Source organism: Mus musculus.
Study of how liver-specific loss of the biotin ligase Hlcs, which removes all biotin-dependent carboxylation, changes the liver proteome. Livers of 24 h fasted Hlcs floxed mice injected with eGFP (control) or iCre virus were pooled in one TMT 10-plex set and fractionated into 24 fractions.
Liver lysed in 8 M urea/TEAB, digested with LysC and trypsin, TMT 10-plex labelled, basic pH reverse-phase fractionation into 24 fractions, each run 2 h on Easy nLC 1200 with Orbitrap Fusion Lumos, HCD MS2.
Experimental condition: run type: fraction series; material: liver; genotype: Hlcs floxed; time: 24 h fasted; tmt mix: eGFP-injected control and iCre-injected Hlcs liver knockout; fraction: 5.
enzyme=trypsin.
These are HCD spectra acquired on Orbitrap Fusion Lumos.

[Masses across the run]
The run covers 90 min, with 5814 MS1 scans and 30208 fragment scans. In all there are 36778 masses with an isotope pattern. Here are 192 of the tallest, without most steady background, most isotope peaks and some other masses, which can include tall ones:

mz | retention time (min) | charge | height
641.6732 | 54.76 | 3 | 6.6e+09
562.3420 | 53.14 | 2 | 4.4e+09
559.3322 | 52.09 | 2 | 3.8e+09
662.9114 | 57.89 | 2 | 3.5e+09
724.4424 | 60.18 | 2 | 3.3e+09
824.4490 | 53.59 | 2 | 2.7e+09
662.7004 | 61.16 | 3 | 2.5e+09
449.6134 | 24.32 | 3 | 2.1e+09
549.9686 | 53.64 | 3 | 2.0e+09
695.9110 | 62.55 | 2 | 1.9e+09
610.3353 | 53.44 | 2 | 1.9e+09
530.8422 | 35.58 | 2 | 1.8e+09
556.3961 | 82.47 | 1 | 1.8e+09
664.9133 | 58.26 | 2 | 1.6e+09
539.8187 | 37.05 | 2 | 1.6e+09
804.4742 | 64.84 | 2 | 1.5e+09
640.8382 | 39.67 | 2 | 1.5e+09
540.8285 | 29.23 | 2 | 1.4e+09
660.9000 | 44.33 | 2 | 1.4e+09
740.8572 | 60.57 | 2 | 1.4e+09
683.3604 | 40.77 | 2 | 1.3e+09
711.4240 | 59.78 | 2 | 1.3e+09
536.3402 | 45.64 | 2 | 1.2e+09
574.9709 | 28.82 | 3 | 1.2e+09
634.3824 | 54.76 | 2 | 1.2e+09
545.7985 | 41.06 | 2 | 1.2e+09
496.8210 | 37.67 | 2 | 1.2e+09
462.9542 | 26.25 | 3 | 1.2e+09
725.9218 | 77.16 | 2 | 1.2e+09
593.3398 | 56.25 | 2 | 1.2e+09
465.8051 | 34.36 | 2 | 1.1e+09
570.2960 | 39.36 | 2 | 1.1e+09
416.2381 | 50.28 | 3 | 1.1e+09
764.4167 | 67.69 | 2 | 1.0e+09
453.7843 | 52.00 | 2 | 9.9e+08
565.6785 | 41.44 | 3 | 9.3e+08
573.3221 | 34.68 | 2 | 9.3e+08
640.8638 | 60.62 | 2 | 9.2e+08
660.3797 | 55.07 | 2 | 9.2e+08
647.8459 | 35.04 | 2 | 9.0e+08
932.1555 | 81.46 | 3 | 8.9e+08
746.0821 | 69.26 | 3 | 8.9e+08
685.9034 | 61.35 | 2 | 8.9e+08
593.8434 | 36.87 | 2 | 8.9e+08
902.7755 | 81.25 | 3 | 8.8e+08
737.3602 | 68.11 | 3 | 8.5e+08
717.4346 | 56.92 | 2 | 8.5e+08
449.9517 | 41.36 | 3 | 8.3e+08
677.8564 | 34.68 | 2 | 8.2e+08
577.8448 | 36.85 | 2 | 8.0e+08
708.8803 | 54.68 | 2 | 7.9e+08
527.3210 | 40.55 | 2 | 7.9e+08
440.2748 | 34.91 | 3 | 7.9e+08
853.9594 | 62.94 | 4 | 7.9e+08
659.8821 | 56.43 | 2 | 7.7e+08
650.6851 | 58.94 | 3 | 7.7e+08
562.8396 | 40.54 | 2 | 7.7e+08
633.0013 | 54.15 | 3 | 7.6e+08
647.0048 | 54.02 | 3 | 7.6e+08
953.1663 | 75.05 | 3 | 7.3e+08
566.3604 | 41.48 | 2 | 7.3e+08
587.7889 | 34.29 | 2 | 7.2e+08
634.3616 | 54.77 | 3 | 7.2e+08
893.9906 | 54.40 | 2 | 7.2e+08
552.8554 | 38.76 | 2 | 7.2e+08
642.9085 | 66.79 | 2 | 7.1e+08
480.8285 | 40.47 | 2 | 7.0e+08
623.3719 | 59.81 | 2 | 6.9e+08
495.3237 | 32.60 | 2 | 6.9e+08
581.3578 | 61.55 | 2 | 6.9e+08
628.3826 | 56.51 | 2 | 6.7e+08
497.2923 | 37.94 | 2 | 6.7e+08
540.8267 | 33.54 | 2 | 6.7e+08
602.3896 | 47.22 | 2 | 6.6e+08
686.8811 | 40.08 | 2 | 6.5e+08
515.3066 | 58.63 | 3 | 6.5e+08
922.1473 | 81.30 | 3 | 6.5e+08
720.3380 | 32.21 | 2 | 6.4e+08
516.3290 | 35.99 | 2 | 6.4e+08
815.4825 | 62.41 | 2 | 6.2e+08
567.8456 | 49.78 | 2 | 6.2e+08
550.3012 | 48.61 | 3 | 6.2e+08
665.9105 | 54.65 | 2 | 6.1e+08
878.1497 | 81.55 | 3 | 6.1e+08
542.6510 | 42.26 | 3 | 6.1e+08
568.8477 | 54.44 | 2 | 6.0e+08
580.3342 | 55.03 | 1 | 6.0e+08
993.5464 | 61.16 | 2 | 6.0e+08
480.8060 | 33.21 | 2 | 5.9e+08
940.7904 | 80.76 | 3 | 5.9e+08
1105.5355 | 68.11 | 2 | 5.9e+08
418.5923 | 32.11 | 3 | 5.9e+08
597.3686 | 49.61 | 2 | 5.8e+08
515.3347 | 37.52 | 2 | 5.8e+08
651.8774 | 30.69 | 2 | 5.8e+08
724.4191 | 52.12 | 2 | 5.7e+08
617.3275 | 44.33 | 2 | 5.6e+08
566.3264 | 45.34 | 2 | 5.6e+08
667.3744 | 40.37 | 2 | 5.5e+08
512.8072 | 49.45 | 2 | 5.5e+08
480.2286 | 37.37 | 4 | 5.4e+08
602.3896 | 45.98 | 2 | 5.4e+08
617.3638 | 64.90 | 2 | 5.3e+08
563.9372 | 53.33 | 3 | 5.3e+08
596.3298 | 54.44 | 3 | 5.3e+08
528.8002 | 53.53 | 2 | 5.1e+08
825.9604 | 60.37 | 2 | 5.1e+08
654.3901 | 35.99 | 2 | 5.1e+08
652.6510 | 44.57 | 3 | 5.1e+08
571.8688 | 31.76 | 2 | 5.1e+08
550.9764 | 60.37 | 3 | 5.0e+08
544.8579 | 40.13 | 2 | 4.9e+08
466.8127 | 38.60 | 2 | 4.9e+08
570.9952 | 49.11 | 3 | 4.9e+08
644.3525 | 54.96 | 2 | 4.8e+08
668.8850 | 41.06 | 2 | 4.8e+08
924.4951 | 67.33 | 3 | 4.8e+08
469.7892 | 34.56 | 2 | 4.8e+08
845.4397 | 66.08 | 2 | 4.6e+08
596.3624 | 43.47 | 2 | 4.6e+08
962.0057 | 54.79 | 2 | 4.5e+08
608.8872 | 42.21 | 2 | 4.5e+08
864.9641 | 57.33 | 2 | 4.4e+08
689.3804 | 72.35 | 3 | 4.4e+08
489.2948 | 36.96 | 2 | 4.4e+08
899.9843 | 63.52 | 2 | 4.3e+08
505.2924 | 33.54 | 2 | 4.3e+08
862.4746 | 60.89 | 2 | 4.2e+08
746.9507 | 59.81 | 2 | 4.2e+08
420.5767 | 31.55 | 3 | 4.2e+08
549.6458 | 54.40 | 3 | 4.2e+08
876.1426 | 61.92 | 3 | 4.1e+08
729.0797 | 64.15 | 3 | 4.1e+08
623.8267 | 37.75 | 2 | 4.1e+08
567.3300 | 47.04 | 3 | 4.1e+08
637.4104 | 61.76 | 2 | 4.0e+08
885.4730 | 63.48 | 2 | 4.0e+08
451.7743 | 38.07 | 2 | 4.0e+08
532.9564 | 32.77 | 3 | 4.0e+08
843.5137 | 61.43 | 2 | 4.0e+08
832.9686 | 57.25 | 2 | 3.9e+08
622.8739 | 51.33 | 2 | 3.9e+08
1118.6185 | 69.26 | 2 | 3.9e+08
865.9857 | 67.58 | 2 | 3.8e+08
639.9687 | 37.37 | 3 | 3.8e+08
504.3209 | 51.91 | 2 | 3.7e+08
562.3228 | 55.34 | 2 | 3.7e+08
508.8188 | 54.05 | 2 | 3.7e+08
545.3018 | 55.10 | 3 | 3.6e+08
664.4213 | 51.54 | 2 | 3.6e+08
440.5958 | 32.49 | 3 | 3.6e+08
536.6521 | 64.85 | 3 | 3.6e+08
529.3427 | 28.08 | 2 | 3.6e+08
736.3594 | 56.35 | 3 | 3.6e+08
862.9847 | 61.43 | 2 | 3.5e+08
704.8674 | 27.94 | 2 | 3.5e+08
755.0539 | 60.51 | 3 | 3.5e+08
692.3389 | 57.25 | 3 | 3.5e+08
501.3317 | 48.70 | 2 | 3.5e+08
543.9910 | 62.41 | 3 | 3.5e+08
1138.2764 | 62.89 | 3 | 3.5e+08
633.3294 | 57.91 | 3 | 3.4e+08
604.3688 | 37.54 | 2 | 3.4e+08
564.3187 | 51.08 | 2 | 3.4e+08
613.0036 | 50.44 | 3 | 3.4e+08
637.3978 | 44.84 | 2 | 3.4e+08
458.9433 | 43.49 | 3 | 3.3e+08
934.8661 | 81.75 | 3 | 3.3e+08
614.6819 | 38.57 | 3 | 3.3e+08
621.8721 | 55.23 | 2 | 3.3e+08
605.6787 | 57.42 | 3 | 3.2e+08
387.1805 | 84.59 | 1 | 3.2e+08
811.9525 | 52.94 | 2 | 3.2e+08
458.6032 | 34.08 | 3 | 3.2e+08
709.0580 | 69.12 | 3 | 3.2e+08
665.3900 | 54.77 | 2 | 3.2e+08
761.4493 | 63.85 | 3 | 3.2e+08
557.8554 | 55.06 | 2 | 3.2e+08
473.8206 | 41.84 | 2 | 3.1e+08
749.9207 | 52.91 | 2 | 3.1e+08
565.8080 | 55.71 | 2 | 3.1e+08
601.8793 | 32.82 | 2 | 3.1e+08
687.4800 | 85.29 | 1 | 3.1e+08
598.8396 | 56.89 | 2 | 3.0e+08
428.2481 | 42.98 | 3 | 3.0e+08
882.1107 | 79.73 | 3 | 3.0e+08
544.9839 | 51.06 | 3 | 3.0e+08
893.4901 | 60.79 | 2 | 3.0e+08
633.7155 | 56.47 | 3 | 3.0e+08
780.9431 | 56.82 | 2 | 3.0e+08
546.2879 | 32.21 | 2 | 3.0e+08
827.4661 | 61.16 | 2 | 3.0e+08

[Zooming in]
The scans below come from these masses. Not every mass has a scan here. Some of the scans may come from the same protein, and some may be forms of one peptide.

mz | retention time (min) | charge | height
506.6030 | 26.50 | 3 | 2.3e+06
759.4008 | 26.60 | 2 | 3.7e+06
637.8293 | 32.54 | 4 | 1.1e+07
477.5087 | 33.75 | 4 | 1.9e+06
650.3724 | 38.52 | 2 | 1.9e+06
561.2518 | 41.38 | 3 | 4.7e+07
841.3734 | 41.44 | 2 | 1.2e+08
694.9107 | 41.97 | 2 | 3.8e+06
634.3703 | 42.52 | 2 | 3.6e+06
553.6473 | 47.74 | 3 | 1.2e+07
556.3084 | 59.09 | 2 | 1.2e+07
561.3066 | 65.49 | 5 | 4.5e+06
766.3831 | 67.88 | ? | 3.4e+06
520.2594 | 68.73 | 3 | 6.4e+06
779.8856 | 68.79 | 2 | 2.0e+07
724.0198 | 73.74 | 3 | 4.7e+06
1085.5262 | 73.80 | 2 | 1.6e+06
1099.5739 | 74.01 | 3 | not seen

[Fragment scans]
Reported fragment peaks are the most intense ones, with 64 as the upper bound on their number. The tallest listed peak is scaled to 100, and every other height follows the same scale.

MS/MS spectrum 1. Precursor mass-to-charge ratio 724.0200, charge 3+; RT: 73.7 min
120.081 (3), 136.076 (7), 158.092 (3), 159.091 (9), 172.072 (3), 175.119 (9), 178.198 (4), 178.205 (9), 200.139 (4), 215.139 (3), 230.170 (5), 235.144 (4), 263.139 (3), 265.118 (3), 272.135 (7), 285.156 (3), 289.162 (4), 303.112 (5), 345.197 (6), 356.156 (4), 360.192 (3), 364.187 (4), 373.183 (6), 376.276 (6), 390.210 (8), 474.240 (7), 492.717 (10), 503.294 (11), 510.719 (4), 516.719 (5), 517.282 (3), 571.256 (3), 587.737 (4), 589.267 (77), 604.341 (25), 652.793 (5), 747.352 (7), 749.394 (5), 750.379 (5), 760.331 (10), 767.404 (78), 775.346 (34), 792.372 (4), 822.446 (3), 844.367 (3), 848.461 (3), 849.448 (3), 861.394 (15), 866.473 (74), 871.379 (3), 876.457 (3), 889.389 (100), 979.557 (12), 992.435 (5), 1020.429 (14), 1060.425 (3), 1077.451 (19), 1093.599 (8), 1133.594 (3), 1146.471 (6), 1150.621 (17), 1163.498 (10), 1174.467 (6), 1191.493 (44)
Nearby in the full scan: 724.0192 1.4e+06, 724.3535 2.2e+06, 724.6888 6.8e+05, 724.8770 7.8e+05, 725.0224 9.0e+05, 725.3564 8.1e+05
Plausible peptides:
* (+229.16)-DEDWNMGNIVYTLTNR (prob. 99%)
Fragment annotation: b5 at 889.389 | y6 at 767.404 | b3 at 589.267 | y7 at 866.473 | b8 at 1191.493 | b4 at 775.346 | y5 at 604.341 | b7 at 1077.451 | y10 at 1150.621 | a5 at 861.394 | b6 at 1020.429 | y8 at 979.557 | y4 at 503.294 | a8 at 1163.498 | y1 at 175.119 | immonium W at 159.091 | y3 at 390.210 | y9 at 1093.599 | b2 at 474.240 | y2-NH3 at 272.135 | immonium Y at 136.076 | a4 at 747.352 | y3-NH3 at 373.183 | b8-NH3 at 1174.467 | b1 at 345.197 | cleaved tag at 230.170 | y6-H2O at 749.394 | a6 at 992.435 | internal NMG at 303.112 | y6-NH3 at 750.379 | y2 at 289.162 | internal VYT at 364.187 | internal VY-CO at 235.144 | internal GN at 172.072 | y10-NH3 at 1133.594 | b7-NH3 at 1060.425 | y7-H2O at 848.461 | internal YT at 265.118 | b5-H2O at 871.379 | internal TL at 215.139 | b3-H2O at 571.256 | internal VY at 263.139 | internal GNI at 285.156 | y1-NH3 at 158.092 | y7-NH3 at 849.448

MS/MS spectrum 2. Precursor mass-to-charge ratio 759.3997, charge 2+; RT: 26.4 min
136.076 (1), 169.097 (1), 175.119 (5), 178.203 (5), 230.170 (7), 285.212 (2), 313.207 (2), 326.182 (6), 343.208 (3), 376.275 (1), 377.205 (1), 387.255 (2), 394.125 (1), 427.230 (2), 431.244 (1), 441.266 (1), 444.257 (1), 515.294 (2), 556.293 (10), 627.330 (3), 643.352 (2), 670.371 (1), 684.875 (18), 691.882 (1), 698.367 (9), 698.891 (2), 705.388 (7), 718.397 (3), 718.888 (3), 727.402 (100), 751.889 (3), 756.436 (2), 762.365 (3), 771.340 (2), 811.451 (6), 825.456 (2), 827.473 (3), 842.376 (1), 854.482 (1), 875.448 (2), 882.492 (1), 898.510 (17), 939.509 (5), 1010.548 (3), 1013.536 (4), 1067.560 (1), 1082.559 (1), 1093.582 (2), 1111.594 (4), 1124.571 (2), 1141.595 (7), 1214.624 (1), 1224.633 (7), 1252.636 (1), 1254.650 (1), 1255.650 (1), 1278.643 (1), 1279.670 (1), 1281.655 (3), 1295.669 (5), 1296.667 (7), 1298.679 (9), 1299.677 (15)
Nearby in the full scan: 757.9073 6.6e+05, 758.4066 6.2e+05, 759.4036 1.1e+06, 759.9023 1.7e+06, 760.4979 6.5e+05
Plausible peptides:
* (+229.16)-M(+15.99)QDAAIQATPAR (prob. 99%)
Fragment annotation: prec-CH4SO^2 at 727.402 | y9 at 898.510 | b3-CH4SO at 556.293 | b5-CH4SO at 698.367 | cleaved tag at 230.170 | y11 at 1141.595 | y3-NH3 at 326.182 | b6-CH4SO at 811.451 | b7-CH4SO at 939.509 | y1 at 175.119 | b9-CH4SO at 1111.594 | y10 at 1013.536 | b5 at 762.365 | b8-CH4SO at 1010.548 | y3 at 343.208 | b4-CH4SO at 627.330 | y8 at 827.473 | y6 at 643.352 | y7 at 756.436 | b6 at 875.448 | y4-NH3 at 427.230 | y11-NH3 at 1124.571 | y5 at 515.294 | b2-CH4SO at 441.266 | y4 at 444.257 | b1 at 377.205

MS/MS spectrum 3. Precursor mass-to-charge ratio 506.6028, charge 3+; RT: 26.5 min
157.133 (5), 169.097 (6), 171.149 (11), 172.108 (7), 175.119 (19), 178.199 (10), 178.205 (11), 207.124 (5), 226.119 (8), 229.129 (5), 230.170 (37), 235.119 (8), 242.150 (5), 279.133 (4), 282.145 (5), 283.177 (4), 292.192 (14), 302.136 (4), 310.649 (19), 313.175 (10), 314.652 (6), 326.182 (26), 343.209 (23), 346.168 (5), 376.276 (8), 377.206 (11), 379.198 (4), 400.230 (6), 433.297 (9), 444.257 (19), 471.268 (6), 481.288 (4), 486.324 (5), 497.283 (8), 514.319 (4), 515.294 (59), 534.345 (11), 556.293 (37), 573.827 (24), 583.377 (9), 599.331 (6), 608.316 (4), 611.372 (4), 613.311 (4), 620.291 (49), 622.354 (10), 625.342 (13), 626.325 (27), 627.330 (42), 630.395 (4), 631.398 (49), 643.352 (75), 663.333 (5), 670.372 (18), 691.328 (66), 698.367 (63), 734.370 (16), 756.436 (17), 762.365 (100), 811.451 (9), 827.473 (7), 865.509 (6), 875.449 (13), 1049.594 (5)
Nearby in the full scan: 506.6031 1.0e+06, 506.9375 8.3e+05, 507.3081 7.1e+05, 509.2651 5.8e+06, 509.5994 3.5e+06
Same neutral mass as scan 2, in a different charge state and at about the same time. The peaks in common include scan 2's b6, y1, y3, y4, y5, y6, y7 and y8.
Plausible peptides:
* (+229.16)-M(+15.99)QDAAIQATPAR (prob. 99%)
Fragment annotation: b5 at 762.365 | y6 at 643.352 | b4 at 691.328 | b5-CH4SO at 698.367 | y5 at 515.294 | b3 at 620.291 | b4-CH4SO at 627.330 | b3-CH4SO at 556.293 | cleaved tag at 230.170 | y6-NH3 at 626.325 | y3-NH3 at 326.182 | y3 at 343.209 | y4 at 444.257 | y1 at 175.119 | y7 at 756.436 | a5 at 734.370 | b6 at 875.449 | y6-H2O at 625.342 | b1 at 377.206 | y6-H2O^2 at 313.175 | b6-CH4SO at 811.451 | y5-H2O at 497.283 | y3^2 at 172.108 | y8 at 827.473 | internal PA at 169.097 | a4 at 663.333 | y2-NH3 at 229.129 | internal IQ at 242.150

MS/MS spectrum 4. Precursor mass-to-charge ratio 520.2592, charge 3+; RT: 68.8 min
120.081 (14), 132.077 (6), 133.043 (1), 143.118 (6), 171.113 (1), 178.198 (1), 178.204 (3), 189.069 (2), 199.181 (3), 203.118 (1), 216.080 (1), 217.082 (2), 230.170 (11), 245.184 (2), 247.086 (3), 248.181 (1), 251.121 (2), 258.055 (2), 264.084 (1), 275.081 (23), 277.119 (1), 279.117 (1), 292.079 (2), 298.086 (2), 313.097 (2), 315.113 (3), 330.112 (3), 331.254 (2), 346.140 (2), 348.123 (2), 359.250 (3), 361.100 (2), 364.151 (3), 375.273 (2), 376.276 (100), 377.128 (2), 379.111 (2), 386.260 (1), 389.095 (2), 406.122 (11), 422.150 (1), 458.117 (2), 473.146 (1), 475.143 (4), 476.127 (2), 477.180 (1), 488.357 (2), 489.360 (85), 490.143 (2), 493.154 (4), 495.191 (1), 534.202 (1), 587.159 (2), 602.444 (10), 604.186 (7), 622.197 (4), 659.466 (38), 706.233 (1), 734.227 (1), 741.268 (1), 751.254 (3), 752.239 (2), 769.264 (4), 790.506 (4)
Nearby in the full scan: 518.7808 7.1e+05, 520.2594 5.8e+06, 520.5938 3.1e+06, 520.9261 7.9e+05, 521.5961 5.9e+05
Plausible peptides:
* NC(+57.02)MSEFMGLIK(+229.16) (prob. 99%)
Fragment annotation: y1 at 376.276 | y2 at 489.360 | y4 at 659.466 | b2 at 275.081 | immonium F at 120.081 | b3 at 406.122 | cleaved tag at 230.170 | y3 at 602.444 | b5-H2O at 604.186 | internal GL-CO at 143.118 | b5 at 622.197 | b4-H2O at 475.143 | y5 at 790.506 | b6 at 769.264 | b4 at 493.154 | internal SEF at 364.151 | y1-NH3 at 359.250 | b6-H2O at 751.254 | internal MSE-H2O at 330.112 | a2 at 247.086 | internal SE at 217.082 | b2-NH3 at 258.055 | internal C(+57.02)M at 292.079 | internal FM-CO at 251.121 | b3-NH3 at 389.095 | internal C(+57.02)MS-H2O at 361.100 | internal SEF-H2O at 346.140 | internal MSE at 348.123 | internal C(+57.02)MS at 379.111 | internal MG at 189.069 | b6-NH3 at 752.239 | b4-NH3 at 476.127 | y2^2 at 245.184 | immonium C(cam) at 133.043 | a6 at 741.268 | internal FM at 279.117 | internal MSEF at 495.191 | internal C(+57.02)M-CO at 264.084 | internal EF at 277.119 | internal GL at 171.113

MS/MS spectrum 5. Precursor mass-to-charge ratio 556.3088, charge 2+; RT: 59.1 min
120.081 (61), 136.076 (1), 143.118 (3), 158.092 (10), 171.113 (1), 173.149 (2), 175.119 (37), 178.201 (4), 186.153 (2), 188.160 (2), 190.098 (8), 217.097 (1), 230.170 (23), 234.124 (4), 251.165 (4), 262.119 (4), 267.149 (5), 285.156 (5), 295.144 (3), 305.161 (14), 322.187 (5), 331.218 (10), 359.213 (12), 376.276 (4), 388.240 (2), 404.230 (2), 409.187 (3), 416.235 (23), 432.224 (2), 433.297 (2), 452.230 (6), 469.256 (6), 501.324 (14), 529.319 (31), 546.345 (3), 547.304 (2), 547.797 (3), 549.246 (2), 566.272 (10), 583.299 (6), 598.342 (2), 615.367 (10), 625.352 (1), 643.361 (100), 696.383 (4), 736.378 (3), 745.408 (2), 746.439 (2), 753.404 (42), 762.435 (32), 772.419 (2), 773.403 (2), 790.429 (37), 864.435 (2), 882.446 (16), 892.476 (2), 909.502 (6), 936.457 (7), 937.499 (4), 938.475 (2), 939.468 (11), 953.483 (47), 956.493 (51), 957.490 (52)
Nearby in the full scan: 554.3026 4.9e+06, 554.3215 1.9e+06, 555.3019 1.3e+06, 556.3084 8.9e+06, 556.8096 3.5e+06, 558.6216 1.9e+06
Plausible peptides:
* (+229.16)-EGINFFR (prob. 99%)
Fragment annotation: b4 at 643.361 | immonium F at 120.081 | y6 at 753.404 | y1 at 175.119 | b5 at 790.429 | a5 at 762.435 | b3 at 529.319 | b2 at 416.235 | cleaved tag at 230.170 | y2-NH3 at 305.161 | a3 at 501.324 | b1 at 359.213 | a4 at 615.367 | y1-NH3 at 158.092 | y4-NH3 at 566.272 | a1 at 331.218 | a6 at 909.502 | y4 at 583.299 | y3-NH3 at 452.230 | y3 at 469.256 | internal GIN at 285.156 | internal FF-CO at 267.149 | y2 at 322.187 | internal NF-CO at 234.124 | b6 at 937.499 | internal NF at 262.119 | y5 at 696.383 | prec-NH3^2 at 547.797 | y6-NH3 at 736.378 | internal FF at 295.144 | internal NFF at 409.187 | internal GI-CO at 143.118 | internal GINF at 432.224 | prec-H2O^2 at 547.304 | b5-NH3 at 773.403 | a2 at 388.240 | b5-H2O at 772.419 | internal GI at 171.113 | b4-H2O at 625.352

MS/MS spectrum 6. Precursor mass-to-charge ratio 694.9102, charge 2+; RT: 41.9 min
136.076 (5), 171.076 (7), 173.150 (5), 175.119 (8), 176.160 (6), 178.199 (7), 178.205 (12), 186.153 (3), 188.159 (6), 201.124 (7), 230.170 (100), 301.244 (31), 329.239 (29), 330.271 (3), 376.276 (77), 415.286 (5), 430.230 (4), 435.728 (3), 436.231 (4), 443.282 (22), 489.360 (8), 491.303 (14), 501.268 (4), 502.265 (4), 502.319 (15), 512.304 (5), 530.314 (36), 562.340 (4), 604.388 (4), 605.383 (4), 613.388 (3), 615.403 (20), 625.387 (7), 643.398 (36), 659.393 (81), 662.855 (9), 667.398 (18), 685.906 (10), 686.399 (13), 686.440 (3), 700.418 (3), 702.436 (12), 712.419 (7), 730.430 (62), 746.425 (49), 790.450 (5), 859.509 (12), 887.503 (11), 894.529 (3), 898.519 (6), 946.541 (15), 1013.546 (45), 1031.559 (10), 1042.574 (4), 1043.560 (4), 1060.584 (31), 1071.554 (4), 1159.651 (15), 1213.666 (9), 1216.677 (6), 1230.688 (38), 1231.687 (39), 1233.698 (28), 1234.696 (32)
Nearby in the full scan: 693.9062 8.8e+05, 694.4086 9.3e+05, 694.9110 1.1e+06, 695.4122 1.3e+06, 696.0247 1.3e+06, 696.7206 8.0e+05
Plausible peptides:
* (+229.16)-VNSLSPADK(+229.16) (prob. 99%)
Fragment annotation: cleaved tag at 230.170 | y4 at 659.393 | y1 at 376.276 | b5 at 730.430 | y5 at 746.425 | b8 at 1013.546 | b4 at 643.398 | b3 at 530.314 | y8 at 1060.584 | a1 at 301.244 | b1 at 329.239 | b2 at 443.282 | a4 at 615.403 | y7 at 946.541 | a3 at 502.319 | y2 at 491.303 | prec-NH3^2 at 686.399 | y6 at 859.509 | a5 at 702.436 | prec-H2O^2 at 685.906 | internal SL at 201.124 | b4-H2O at 625.387 | b5-H2O at 712.419 | b7 at 898.519 | b3-H2O at 512.304 | a2 at 415.286 | y8-NH3 at 1043.560 | y8-H2O at 1042.574 | y3 at 562.340

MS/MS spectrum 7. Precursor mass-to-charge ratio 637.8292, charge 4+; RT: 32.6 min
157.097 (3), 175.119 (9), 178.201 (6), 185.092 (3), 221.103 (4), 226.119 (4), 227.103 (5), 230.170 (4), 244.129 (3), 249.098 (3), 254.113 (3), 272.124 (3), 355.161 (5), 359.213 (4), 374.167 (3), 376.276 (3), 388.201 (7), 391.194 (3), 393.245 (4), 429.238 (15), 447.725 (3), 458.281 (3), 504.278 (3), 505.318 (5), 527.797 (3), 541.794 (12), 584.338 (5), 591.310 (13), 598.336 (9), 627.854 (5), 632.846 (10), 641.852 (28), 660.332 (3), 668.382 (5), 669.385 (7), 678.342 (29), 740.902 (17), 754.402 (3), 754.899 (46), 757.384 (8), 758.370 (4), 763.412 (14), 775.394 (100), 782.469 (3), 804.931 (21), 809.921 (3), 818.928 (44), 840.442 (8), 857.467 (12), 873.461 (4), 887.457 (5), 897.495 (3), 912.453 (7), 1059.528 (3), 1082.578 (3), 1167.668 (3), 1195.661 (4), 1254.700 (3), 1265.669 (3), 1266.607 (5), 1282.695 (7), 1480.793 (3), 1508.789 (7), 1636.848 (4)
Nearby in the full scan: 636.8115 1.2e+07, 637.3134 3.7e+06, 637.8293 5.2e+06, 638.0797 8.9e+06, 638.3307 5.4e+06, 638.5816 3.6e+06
Plausible peptides:
* (+229.16)-EVQRDPQLSPEQHPSSLSER (prob. 99%)
Fragment annotation: y7 at 775.394 | b11^2 at 754.899 | b12^2 at 818.928 | y6 at 678.342 | b9^2 at 641.852 | b5^2 at 429.238 | y5 at 591.310 | b5 at 857.467 | b7^2 at 541.794 | b9-H2O^2 at 632.846 | b8^2 at 598.336 | y1 at 175.119 | y7-H2O at 757.384 | b5-NH3 at 840.442 | y7^2 at 388.201 | b9 at 1282.695 | b11 at 1508.789 | y8 at 912.453 | internal PEQ at 355.161 | b13^2 at 887.457 | internal PE at 227.103 | y11 at 1266.607 | y7-NH3 at 758.370 | b1 at 359.213 | internal PQ at 226.119 | b8 at 1195.661 | cleaved tag at 230.170 | b12 at 1636.848 | y3 at 391.194 | a11 at 1480.793 | b2 at 458.281 | internal SP at 185.092 | y4 at 504.278 | a8 at 1167.668 | a9 at 1254.700 | b12-H2O^2 at 809.921 | y6-H2O at 660.332 | y4-NH3^2 at 244.129 | b7 at 1082.578 | internal PSS-H2O at 254.113 | y8-H2O^2 at 447.725 | internal SP-CO at 157.097 | y3-NH3 at 374.167 | b9-NH3 at 1265.669 | internal PSS at 272.124

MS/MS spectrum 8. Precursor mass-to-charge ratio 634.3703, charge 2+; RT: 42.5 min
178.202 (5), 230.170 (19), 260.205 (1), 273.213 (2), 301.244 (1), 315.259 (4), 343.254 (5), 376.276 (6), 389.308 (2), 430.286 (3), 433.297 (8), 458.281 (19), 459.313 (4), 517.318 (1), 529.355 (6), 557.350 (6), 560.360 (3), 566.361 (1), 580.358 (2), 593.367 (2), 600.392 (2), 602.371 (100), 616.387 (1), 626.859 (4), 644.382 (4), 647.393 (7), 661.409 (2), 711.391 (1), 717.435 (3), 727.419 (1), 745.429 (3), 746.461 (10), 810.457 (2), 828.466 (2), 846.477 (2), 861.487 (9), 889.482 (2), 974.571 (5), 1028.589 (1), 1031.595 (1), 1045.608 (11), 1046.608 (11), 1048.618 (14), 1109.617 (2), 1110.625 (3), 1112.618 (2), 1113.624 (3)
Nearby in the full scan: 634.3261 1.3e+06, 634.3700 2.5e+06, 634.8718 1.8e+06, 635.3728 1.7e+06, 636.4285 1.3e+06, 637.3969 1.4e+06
Plausible peptides:
* (+229.16)-LDVSTM(+15.99)K(+229.16) (prob. 99%)
Fragment annotation: prec-CH4SO^2 at 602.371 | cleaved tag at 230.170 | b2 at 458.281 | y5-CH4SO at 746.461 | y6-CH4SO at 861.487 | y4-CH4SO at 647.393 | a3 at 529.355 | y1 at 376.276 | b3 at 557.350 | b1 at 343.254 | a1 at 315.259 | y2-CH4SO at 459.313 | b4 at 644.382 | y3-CH4SO at 560.360 | b5 at 745.429 | a2 at 430.286 | a5 at 717.435 | b6-CH4SO at 828.466 | y5 at 810.457 | a4 at 616.387 | b5-H2O at 727.419 | y4 at 711.391

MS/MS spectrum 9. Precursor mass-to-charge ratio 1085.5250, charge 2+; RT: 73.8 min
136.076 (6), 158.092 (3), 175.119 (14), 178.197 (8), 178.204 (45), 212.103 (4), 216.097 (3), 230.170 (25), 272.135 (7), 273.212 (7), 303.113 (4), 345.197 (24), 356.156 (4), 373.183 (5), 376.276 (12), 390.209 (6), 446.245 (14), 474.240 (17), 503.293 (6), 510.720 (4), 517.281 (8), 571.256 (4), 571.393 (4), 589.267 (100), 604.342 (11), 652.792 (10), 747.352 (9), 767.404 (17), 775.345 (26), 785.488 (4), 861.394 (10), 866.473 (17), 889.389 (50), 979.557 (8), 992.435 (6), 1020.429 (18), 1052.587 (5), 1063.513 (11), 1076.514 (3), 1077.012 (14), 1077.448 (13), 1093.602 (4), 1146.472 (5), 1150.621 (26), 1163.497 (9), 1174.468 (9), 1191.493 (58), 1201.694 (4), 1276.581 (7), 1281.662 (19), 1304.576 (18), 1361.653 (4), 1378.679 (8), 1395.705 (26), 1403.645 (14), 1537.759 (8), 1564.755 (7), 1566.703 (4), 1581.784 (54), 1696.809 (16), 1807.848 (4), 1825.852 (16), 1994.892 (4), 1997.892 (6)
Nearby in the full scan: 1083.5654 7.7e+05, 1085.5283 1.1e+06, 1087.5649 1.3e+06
The same neutral mass as scan 1, in a different charge state and at about the same time. Shared peaks include that scan's y3, y4, y5, y6, y7, y8, y9 and y10.
Plausible peptides:
* (+229.16)-DEDWNMGNIVYTLTNR (prob. 99%)
Fragment annotation: b3 at 589.267 | b8 at 1191.493 | y13 at 1581.784 | b5 at 889.389 | b4 at 775.345 | y12 at 1395.705 | y10 at 1150.621 | cleaved tag at 230.170 | b1 at 345.197 | y11 at 1281.662 | b6 at 1020.429 | b9 at 1304.576 | y6 at 767.404 | y7 at 866.473 | b2 at 474.240 | y15 at 1825.852 | y14 at 1696.809 | prec-NH3^2 at 1077.012 | y1 at 175.119 | a2 at 446.245 | b10 at 1403.645 | b7 at 1077.448 | y5 at 604.342 | a5 at 861.394 | a8 at 1163.497 | b8-NH3 at 1174.468 | a4 at 747.352 | y8 at 979.557 | y12-NH3 at 1378.679 | y2-NH3 at 272.135 | a9 at 1276.581 | y13-NH3 at 1564.755 | a6 at 992.435 | immonium Y at 136.076 | y3 at 390.209 | y4 at 503.293 | y3-NH3 at 373.183 | y9 at 1093.602 | y15-H2O at 1807.848 | b3-H2O at 571.256 | b11 at 1566.703 | internal NMG at 303.113 | y1-NH3 at 158.092 | internal TN at 216.097 | prec-H2O^2 at 1076.514

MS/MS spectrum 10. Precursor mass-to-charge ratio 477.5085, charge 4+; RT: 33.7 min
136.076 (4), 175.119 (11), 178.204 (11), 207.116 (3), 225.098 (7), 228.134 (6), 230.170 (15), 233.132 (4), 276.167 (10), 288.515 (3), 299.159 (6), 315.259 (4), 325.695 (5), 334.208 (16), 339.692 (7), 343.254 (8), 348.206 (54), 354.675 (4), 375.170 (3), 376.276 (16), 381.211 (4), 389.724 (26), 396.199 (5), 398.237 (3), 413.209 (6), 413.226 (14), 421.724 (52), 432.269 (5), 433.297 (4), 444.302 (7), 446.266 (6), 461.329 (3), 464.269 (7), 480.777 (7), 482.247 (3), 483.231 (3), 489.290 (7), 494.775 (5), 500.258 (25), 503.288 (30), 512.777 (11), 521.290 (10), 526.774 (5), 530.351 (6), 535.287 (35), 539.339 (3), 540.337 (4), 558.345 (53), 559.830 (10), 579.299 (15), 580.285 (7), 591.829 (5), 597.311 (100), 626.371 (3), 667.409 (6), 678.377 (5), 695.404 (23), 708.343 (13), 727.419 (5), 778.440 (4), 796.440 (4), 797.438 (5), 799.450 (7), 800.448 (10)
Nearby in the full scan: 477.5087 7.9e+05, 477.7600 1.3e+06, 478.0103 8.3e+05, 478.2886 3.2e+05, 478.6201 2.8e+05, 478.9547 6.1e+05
Plausible peptides:
* (+229.16)-LTNHM(+15.99)INLQPSHTR (prob. 99%)
Fragment annotation: y5 at 597.311 | b4^2 at 348.206 | b3 at 558.345 | b5^2 at 421.724 | b7^2 at 535.287 | y4 at 500.258 | b4 at 695.404 | cleaved tag at 230.170 | y5-H2O at 579.299 | y3 at 413.226 | y6-NH3 at 708.343 | y1 at 175.119 | y2 at 276.167 | b1 at 343.254 | b2 at 444.302 | y5-NH3 at 580.285 | b4-NH3^2 at 339.692 | internal SH at 225.098 | a3 at 530.351 | a4 at 667.409 | y5^2 at 299.159 | b5-NH3^2 at 413.209 | internal IN at 228.134 | y3-NH3 at 396.199 | b4-NH3 at 678.377 | b8^2 at 591.829 | b7-NH3^2 at 526.774 | b5-CH4SO at 778.440 | y6-NH3^2 at 354.675 | b3-H2O at 540.337 | a1 at 315.259 | y3^2 at 207.116 | internal M(+15.99)IN at 375.170 | y4-NH3 at 483.231 | y4-H2O at 482.247

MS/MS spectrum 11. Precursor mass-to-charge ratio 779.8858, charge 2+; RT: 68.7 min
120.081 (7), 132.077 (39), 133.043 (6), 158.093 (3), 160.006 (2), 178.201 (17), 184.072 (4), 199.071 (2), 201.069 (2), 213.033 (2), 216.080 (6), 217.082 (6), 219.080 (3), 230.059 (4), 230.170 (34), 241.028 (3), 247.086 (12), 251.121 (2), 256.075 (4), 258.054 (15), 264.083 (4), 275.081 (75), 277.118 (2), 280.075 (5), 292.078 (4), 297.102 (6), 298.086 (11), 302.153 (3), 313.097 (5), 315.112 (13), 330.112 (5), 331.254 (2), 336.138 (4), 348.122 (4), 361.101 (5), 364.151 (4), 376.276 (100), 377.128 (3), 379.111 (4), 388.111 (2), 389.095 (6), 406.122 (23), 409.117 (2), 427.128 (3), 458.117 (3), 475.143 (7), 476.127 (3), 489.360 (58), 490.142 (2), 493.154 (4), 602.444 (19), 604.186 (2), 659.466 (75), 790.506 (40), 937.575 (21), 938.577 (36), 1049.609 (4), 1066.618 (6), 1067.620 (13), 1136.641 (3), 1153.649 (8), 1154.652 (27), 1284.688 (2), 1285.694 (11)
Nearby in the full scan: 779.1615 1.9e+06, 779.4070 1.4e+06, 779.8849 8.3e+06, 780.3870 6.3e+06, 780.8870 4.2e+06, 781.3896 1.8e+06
The same neutral mass as scan 4, at another charge and at about the same time. Recurring here: that scan's b2, b3, b4, y1, y2, y3, y4 and y5.
Plausible peptides:
* NC(+57.02)MSEFMGLIK(+229.16) (prob. 99%)
Fragment annotation: y1 at 376.276 | y4 at 659.466 | b2 at 275.081 | y2 at 489.360 | y5 at 790.506 | cleaved tag at 230.170 | b3 at 406.122 | y6 at 937.575 | y3 at 602.444 | b2-NH3 at 258.054 | a2 at 247.086 | y8 at 1153.649 | b4-H2O at 475.143 | immonium F at 120.081 | b3-NH3 at 389.095 | y7 at 1066.618 | internal SE at 217.082 | immonium C(cam) at 133.043 | internal C(+57.02)MS-H2O at 361.101 | internal MSE-H2O at 330.112 | internal C(+57.02)M at 292.078 | internal FMG at 336.138 | internal SEF at 364.151 | internal MSE at 348.122 | b4 at 493.154 | internal C(+57.02)M-CO at 264.083 | internal C(+57.02)MS at 379.111 | b4-NH3 at 476.127 | internal MGL at 302.153 | internal MS at 219.080 | b5-H2O at 604.186 | internal MS-H2O at 201.069 | internal SE-H2O at 199.071 | internal EF at 277.118 | b3-H2O at 388.111 | y9 at 1284.688

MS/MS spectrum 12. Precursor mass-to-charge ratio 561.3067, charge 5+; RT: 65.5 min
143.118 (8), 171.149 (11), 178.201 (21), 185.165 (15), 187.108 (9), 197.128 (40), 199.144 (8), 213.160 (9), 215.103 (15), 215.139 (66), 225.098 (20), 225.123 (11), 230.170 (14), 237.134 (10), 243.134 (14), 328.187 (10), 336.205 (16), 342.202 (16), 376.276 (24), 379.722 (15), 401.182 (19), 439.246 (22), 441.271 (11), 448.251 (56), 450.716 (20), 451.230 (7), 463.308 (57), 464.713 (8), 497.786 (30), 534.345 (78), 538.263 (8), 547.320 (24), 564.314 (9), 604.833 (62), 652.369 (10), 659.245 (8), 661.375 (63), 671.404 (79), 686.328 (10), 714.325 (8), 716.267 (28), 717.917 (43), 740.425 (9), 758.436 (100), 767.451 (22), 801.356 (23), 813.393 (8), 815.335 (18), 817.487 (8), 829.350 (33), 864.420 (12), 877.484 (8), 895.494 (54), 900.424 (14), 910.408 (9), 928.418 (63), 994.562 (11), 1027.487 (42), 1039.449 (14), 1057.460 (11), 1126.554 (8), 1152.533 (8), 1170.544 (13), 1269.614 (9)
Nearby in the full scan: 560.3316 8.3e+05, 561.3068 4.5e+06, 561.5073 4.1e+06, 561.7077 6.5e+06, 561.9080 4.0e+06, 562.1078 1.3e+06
Plausible peptides:
* ELVDTAHSM(+15.99)GIVVLLDVVHSHASK(+229.16) (prob. 95%)
Fragment annotation: y5 at 758.436 | y4 at 671.404 | y3 at 534.345 | a2 at 215.139 | y10^2 at 661.375 | y9^2 at 604.833 | y2 at 463.308 | y6^2 at 448.251 | y6 at 895.494 | y11^2 at 717.917 | y7^2 at 497.786 | y8^2 at 547.320 | y1 at 376.276 | y6-H2O^2 at 439.246 | y12^2 at 767.451 | internal HS at 225.098 | b3 at 342.202 | y4^2 at 336.205 | y5^2 at 379.722 | internal LV-CO at 185.165 | internal VD at 215.103 | b10-H2O at 1039.449 | b2 at 243.134 | cleaved tag at 230.170 | b11 at 1170.544 | y7 at 994.562 | b10 at 1057.460 | internal VLLD at 441.271 | internal VV-CO at 171.149 | b2-H2O at 225.123 | y10-H2O^2 at 652.369 | internal LVD at 328.187 | internal VH at 237.134 | internal VD-CO at 187.108 | y5-H2O at 740.425 | internal LV at 213.160 | b12 at 1269.614 | b11-H2O at 1152.533 | internal VV at 199.144 | y6-H2O at 877.484 | internal DVVH at 451.230

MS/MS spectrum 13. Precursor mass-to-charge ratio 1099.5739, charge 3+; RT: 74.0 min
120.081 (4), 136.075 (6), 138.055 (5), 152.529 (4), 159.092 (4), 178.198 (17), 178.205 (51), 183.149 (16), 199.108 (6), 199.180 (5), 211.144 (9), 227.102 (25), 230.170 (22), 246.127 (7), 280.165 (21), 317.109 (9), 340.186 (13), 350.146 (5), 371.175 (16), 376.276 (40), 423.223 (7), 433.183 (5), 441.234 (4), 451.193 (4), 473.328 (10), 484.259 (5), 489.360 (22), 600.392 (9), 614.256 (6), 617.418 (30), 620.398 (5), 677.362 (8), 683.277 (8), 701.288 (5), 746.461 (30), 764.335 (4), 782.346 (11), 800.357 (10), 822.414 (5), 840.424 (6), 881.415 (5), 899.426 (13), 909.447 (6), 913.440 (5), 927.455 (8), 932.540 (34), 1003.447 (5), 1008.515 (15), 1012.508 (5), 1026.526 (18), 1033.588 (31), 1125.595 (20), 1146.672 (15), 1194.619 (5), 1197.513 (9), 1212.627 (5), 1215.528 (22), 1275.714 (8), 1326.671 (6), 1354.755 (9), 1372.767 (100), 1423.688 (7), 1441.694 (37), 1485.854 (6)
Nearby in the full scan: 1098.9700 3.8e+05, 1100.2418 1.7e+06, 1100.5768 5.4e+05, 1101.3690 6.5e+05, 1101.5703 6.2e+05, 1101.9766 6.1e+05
Plausible peptides:
* LLPDHTYSVVSGGDPLC(+57.02)IPELTWEQLK(+229.16) (prob. 99%)
Fragment annotation: y9 at 1372.767 | y1 at 376.276 | b14 at 1441.694 | y5 at 932.540 | y6 at 1033.588 | y4 at 746.461 | y3 at 617.418 | internal PE at 227.102 | y2 at 489.360 | cleaved tag at 230.170 | b10 at 1125.595 | b9 at 1026.526 | internal PLC(+57.02) at 371.175 | internal LP-CO at 183.149 | y7 at 1146.672 | b9-H2O at 1008.515 | internal IPE at 340.186 | internal LP at 211.144 | y3-NH3 at 600.392 | internal SGGD at 317.109 | y9-H2O at 1354.755 | b6 at 677.362 | y8 at 1275.714 | b8 at 927.455 | b14-H2O at 1423.688 | internal PE-CO at 199.108 | b7 at 840.424 | b8-H2O at 909.447 | y10 at 1485.854 | immonium Y at 136.075 | b13 at 1326.671 | internal PDHTY at 614.256 | a2 at 199.180 | internal PDH at 350.146 | b11 at 1212.627 | internal PLC(+57.02)I at 484.259 | internal PDHTYS at 701.288 | b7-H2O at 822.414 | b11-H2O at 1194.619 | internal PELT at 441.234 | internal PDHT at 451.193 | immonium W at 159.092

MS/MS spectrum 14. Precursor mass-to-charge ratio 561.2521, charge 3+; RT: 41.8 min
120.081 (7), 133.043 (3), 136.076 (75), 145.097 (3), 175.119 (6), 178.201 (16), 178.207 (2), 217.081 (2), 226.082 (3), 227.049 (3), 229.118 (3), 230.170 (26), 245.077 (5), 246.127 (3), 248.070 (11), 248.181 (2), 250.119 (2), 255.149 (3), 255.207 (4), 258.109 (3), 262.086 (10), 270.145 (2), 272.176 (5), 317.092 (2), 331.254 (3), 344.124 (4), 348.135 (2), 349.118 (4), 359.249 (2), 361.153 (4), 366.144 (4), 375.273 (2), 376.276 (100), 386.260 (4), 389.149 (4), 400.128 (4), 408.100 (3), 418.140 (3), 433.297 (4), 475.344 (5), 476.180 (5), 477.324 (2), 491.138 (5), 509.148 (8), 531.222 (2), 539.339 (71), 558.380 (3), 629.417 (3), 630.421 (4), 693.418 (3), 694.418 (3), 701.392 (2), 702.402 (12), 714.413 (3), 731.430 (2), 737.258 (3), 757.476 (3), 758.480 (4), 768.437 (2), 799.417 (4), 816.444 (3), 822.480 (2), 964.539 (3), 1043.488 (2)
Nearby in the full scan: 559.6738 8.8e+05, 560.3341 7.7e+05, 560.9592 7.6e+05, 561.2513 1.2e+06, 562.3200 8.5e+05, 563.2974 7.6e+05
Plausible peptides:
* TC(+57.02)SC(+57.02)LDENYYK(+229.16) (prob. 99%)
Fragment annotation: y1 at 376.276 | immonium Y at 136.076 | y2 at 539.339 | cleaved tag at 230.170 | y3 at 702.402 | internal C(+57.02)S at 248.070 | b2 at 262.086 | b4 at 509.148 | b4-H2O at 491.138 | internal DE at 245.077 | internal SC(+57.02)LD at 476.180 | b3 at 349.118 | internal C(+57.02)LD at 389.149 | y4-NH3 at 799.417 | internal SC(+57.02)L at 361.153 | b6 at 737.258 | internal LD at 229.118 | immonium C(cam) at 133.043 | internal C(+57.02)SC(+57.02) at 408.100 | y4 at 816.444 | y6-NH3 at 1043.488 | internal DE-CO at 217.081 | y1-NH3 at 359.249

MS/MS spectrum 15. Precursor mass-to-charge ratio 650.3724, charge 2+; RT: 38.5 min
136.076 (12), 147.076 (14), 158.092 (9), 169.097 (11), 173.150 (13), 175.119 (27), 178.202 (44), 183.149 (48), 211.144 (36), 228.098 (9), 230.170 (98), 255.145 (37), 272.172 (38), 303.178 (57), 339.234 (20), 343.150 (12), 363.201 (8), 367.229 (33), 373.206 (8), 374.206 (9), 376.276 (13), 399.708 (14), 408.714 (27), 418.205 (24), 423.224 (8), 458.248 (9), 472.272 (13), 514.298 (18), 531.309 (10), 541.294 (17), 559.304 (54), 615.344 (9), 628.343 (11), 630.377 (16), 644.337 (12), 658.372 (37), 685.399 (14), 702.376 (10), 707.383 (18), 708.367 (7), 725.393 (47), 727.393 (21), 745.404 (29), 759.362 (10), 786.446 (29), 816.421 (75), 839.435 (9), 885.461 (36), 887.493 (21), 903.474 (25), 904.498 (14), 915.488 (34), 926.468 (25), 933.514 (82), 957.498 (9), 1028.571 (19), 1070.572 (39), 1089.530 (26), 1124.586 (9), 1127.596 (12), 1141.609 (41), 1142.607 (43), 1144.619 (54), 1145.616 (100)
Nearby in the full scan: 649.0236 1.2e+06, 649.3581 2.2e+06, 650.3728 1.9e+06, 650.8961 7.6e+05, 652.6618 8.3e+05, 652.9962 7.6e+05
Plausible peptides:
* (+229.16)-HFTSNVLPR (prob. 99%)
Fragment annotation: cleaved tag at 230.170 | y8 at 933.514 | b5 at 816.421 | y2 at 272.172 | y2-NH3 at 255.145 | b6 at 915.488 | b1 at 367.229 | y7 at 786.446 | b5^2 at 408.714 | y1 at 175.119 | a6 at 887.493 | a1 at 339.234 | b7 at 1028.571 | b2 at 514.298 | y6 at 685.399 | b5-H2O^2 at 399.708 | b4 at 702.376 | y1-NH3 at 158.092 | b3 at 615.344 | b6^2 at 458.248

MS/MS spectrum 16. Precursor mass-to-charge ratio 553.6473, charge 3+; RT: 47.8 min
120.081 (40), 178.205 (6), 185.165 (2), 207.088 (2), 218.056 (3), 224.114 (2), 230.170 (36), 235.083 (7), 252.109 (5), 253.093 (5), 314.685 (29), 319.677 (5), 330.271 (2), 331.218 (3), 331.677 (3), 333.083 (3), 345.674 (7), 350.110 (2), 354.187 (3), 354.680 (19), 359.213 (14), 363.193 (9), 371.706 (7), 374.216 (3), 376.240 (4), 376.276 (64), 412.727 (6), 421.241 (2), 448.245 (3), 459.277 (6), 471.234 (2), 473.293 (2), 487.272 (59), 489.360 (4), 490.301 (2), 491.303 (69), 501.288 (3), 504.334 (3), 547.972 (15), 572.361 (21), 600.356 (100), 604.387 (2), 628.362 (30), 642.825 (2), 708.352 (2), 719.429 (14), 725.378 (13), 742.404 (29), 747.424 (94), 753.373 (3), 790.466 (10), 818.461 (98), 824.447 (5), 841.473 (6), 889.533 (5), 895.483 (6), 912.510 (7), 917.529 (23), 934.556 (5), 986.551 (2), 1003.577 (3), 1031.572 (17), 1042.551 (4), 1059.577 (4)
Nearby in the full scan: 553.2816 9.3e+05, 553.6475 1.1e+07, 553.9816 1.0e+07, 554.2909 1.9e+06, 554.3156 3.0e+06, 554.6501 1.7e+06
Plausible peptides:
* (+229.16)-EQLFAVNHDK(+229.16) (prob. 99%)
Fragment annotation: b3 at 600.356 | b5 at 818.461 | b4 at 747.424 | y2 at 491.303 | y1 at 376.276 | b2 at 487.272 | immonium F at 120.081 | cleaved tag at 230.170 | y3 at 628.362 | y4 at 742.404 | y3^2 at 314.685 | b6 at 917.529 | a3 at 572.361 | b7 at 1031.572 | prec-NH3^3 at 547.972 | a4 at 719.429 | b1 at 359.213 | y4-NH3 at 725.378 | a5 at 790.466 | y4-NH3^2 at 363.193 | y4^2 at 371.706 | y6 at 912.510 | y5 at 841.473 | a2 at 459.277 | y5-NH3^2 at 412.727 | y6-NH3 at 895.483 | y5-NH3 at 824.447 | internal NH at 252.109 | a6 at 889.533 | internal HD at 253.093 | y7-NH3 at 1042.551 | y7 at 1059.577 | a1 at 331.218 | a7 at 1003.577 | y6-NH3^2 at 448.245 | y2-H2O at 473.293 | y5^2 at 421.241 | internal NH-CO at 224.114

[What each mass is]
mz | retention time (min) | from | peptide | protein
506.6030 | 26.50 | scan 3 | (+229.16)-M(+15.99)QDAAIQATPAR | Cobll1
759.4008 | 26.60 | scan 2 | (+229.16)-M(+15.99)QDAAIQATPAR | Cobll1
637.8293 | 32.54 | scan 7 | (+229.16)-EVQRDPQLSPEQHPSSLSER | Cobll1
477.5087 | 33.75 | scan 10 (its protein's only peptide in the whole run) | (+229.16)-LTNHM(+15.99)INLQPSHTR | Mtnd4 (rests on one peptide)
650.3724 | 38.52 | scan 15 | (+229.16)-HFTSNVLPR | Gbe1
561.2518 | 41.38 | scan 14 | TC(+57.02)SC(+57.02)LDENYYK(+229.16) | Hgd
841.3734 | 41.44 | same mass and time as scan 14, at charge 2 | TC(+57.02)SC(+57.02)LDENYYK(+229.16) | Hgd
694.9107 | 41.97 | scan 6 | (+229.16)-VNSLSPADK(+229.16) | Pitrm1
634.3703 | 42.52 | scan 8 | (+229.16)-LDVSTM(+15.99)K(+229.16) | Cmah
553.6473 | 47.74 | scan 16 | (+229.16)-EQLFAVNHDK(+229.16) | Pitrm1
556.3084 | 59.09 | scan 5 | (+229.16)-EGINFFR | Cmah
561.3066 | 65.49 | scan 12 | ELVDTAHSM(+15.99)GIVVLLDVVHSHASK(+229.16) | Gbe1
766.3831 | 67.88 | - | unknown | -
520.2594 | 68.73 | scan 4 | NC(+57.02)MSEFMGLIK(+229.16) | Hgd
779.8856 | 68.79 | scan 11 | NC(+57.02)MSEFMGLIK(+229.16) | Hgd
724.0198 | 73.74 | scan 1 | (+229.16)-DEDWNMGNIVYTLTNR | Gbe1
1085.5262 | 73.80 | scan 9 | (+229.16)-DEDWNMGNIVYTLTNR | Gbe1
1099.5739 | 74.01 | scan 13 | LLPDHTYSVVSGGDPLC(+57.02)IPELTWEQLK(+229.16) | Pitrm1

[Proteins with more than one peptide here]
- Scans 1, 9, 12 and 15: 3 peptides of 1,4-alpha-glucan-branching enzyme (Gbe1, Q9D6Y9). These scans cover residues 218-226, 271-294 and 452-467 of its 702 residues.
- Scans 2, 3 and 7: 2 peptides of Cordon-bleu protein-like 1 (Cobll1, Q3UMF0). These scans cover residues 683-694 and 985-1004 of its 1273 residues.
- Scans 4, 11 and 14: 2 peptides of Homogentisate 1,2-dioxygenase (Hgd, O09173). These scans cover residues 337-347 and 415-425 of its 445 residues.
- Scans 5 and 8: 2 peptides of Cytidine monophosphate-N-acetylneuraminic acid hydroxylase (Cmah, Q61419). These scans cover residues 24-30 and 82-88 of its 577 residues.
- Scans 6, 13 and 16: 3 peptides of Presequence protease, mitochondrial (Pitrm1, Q8K411). These scans cover residues 225-251, 526-534 and 990-999 of its 1036 residues.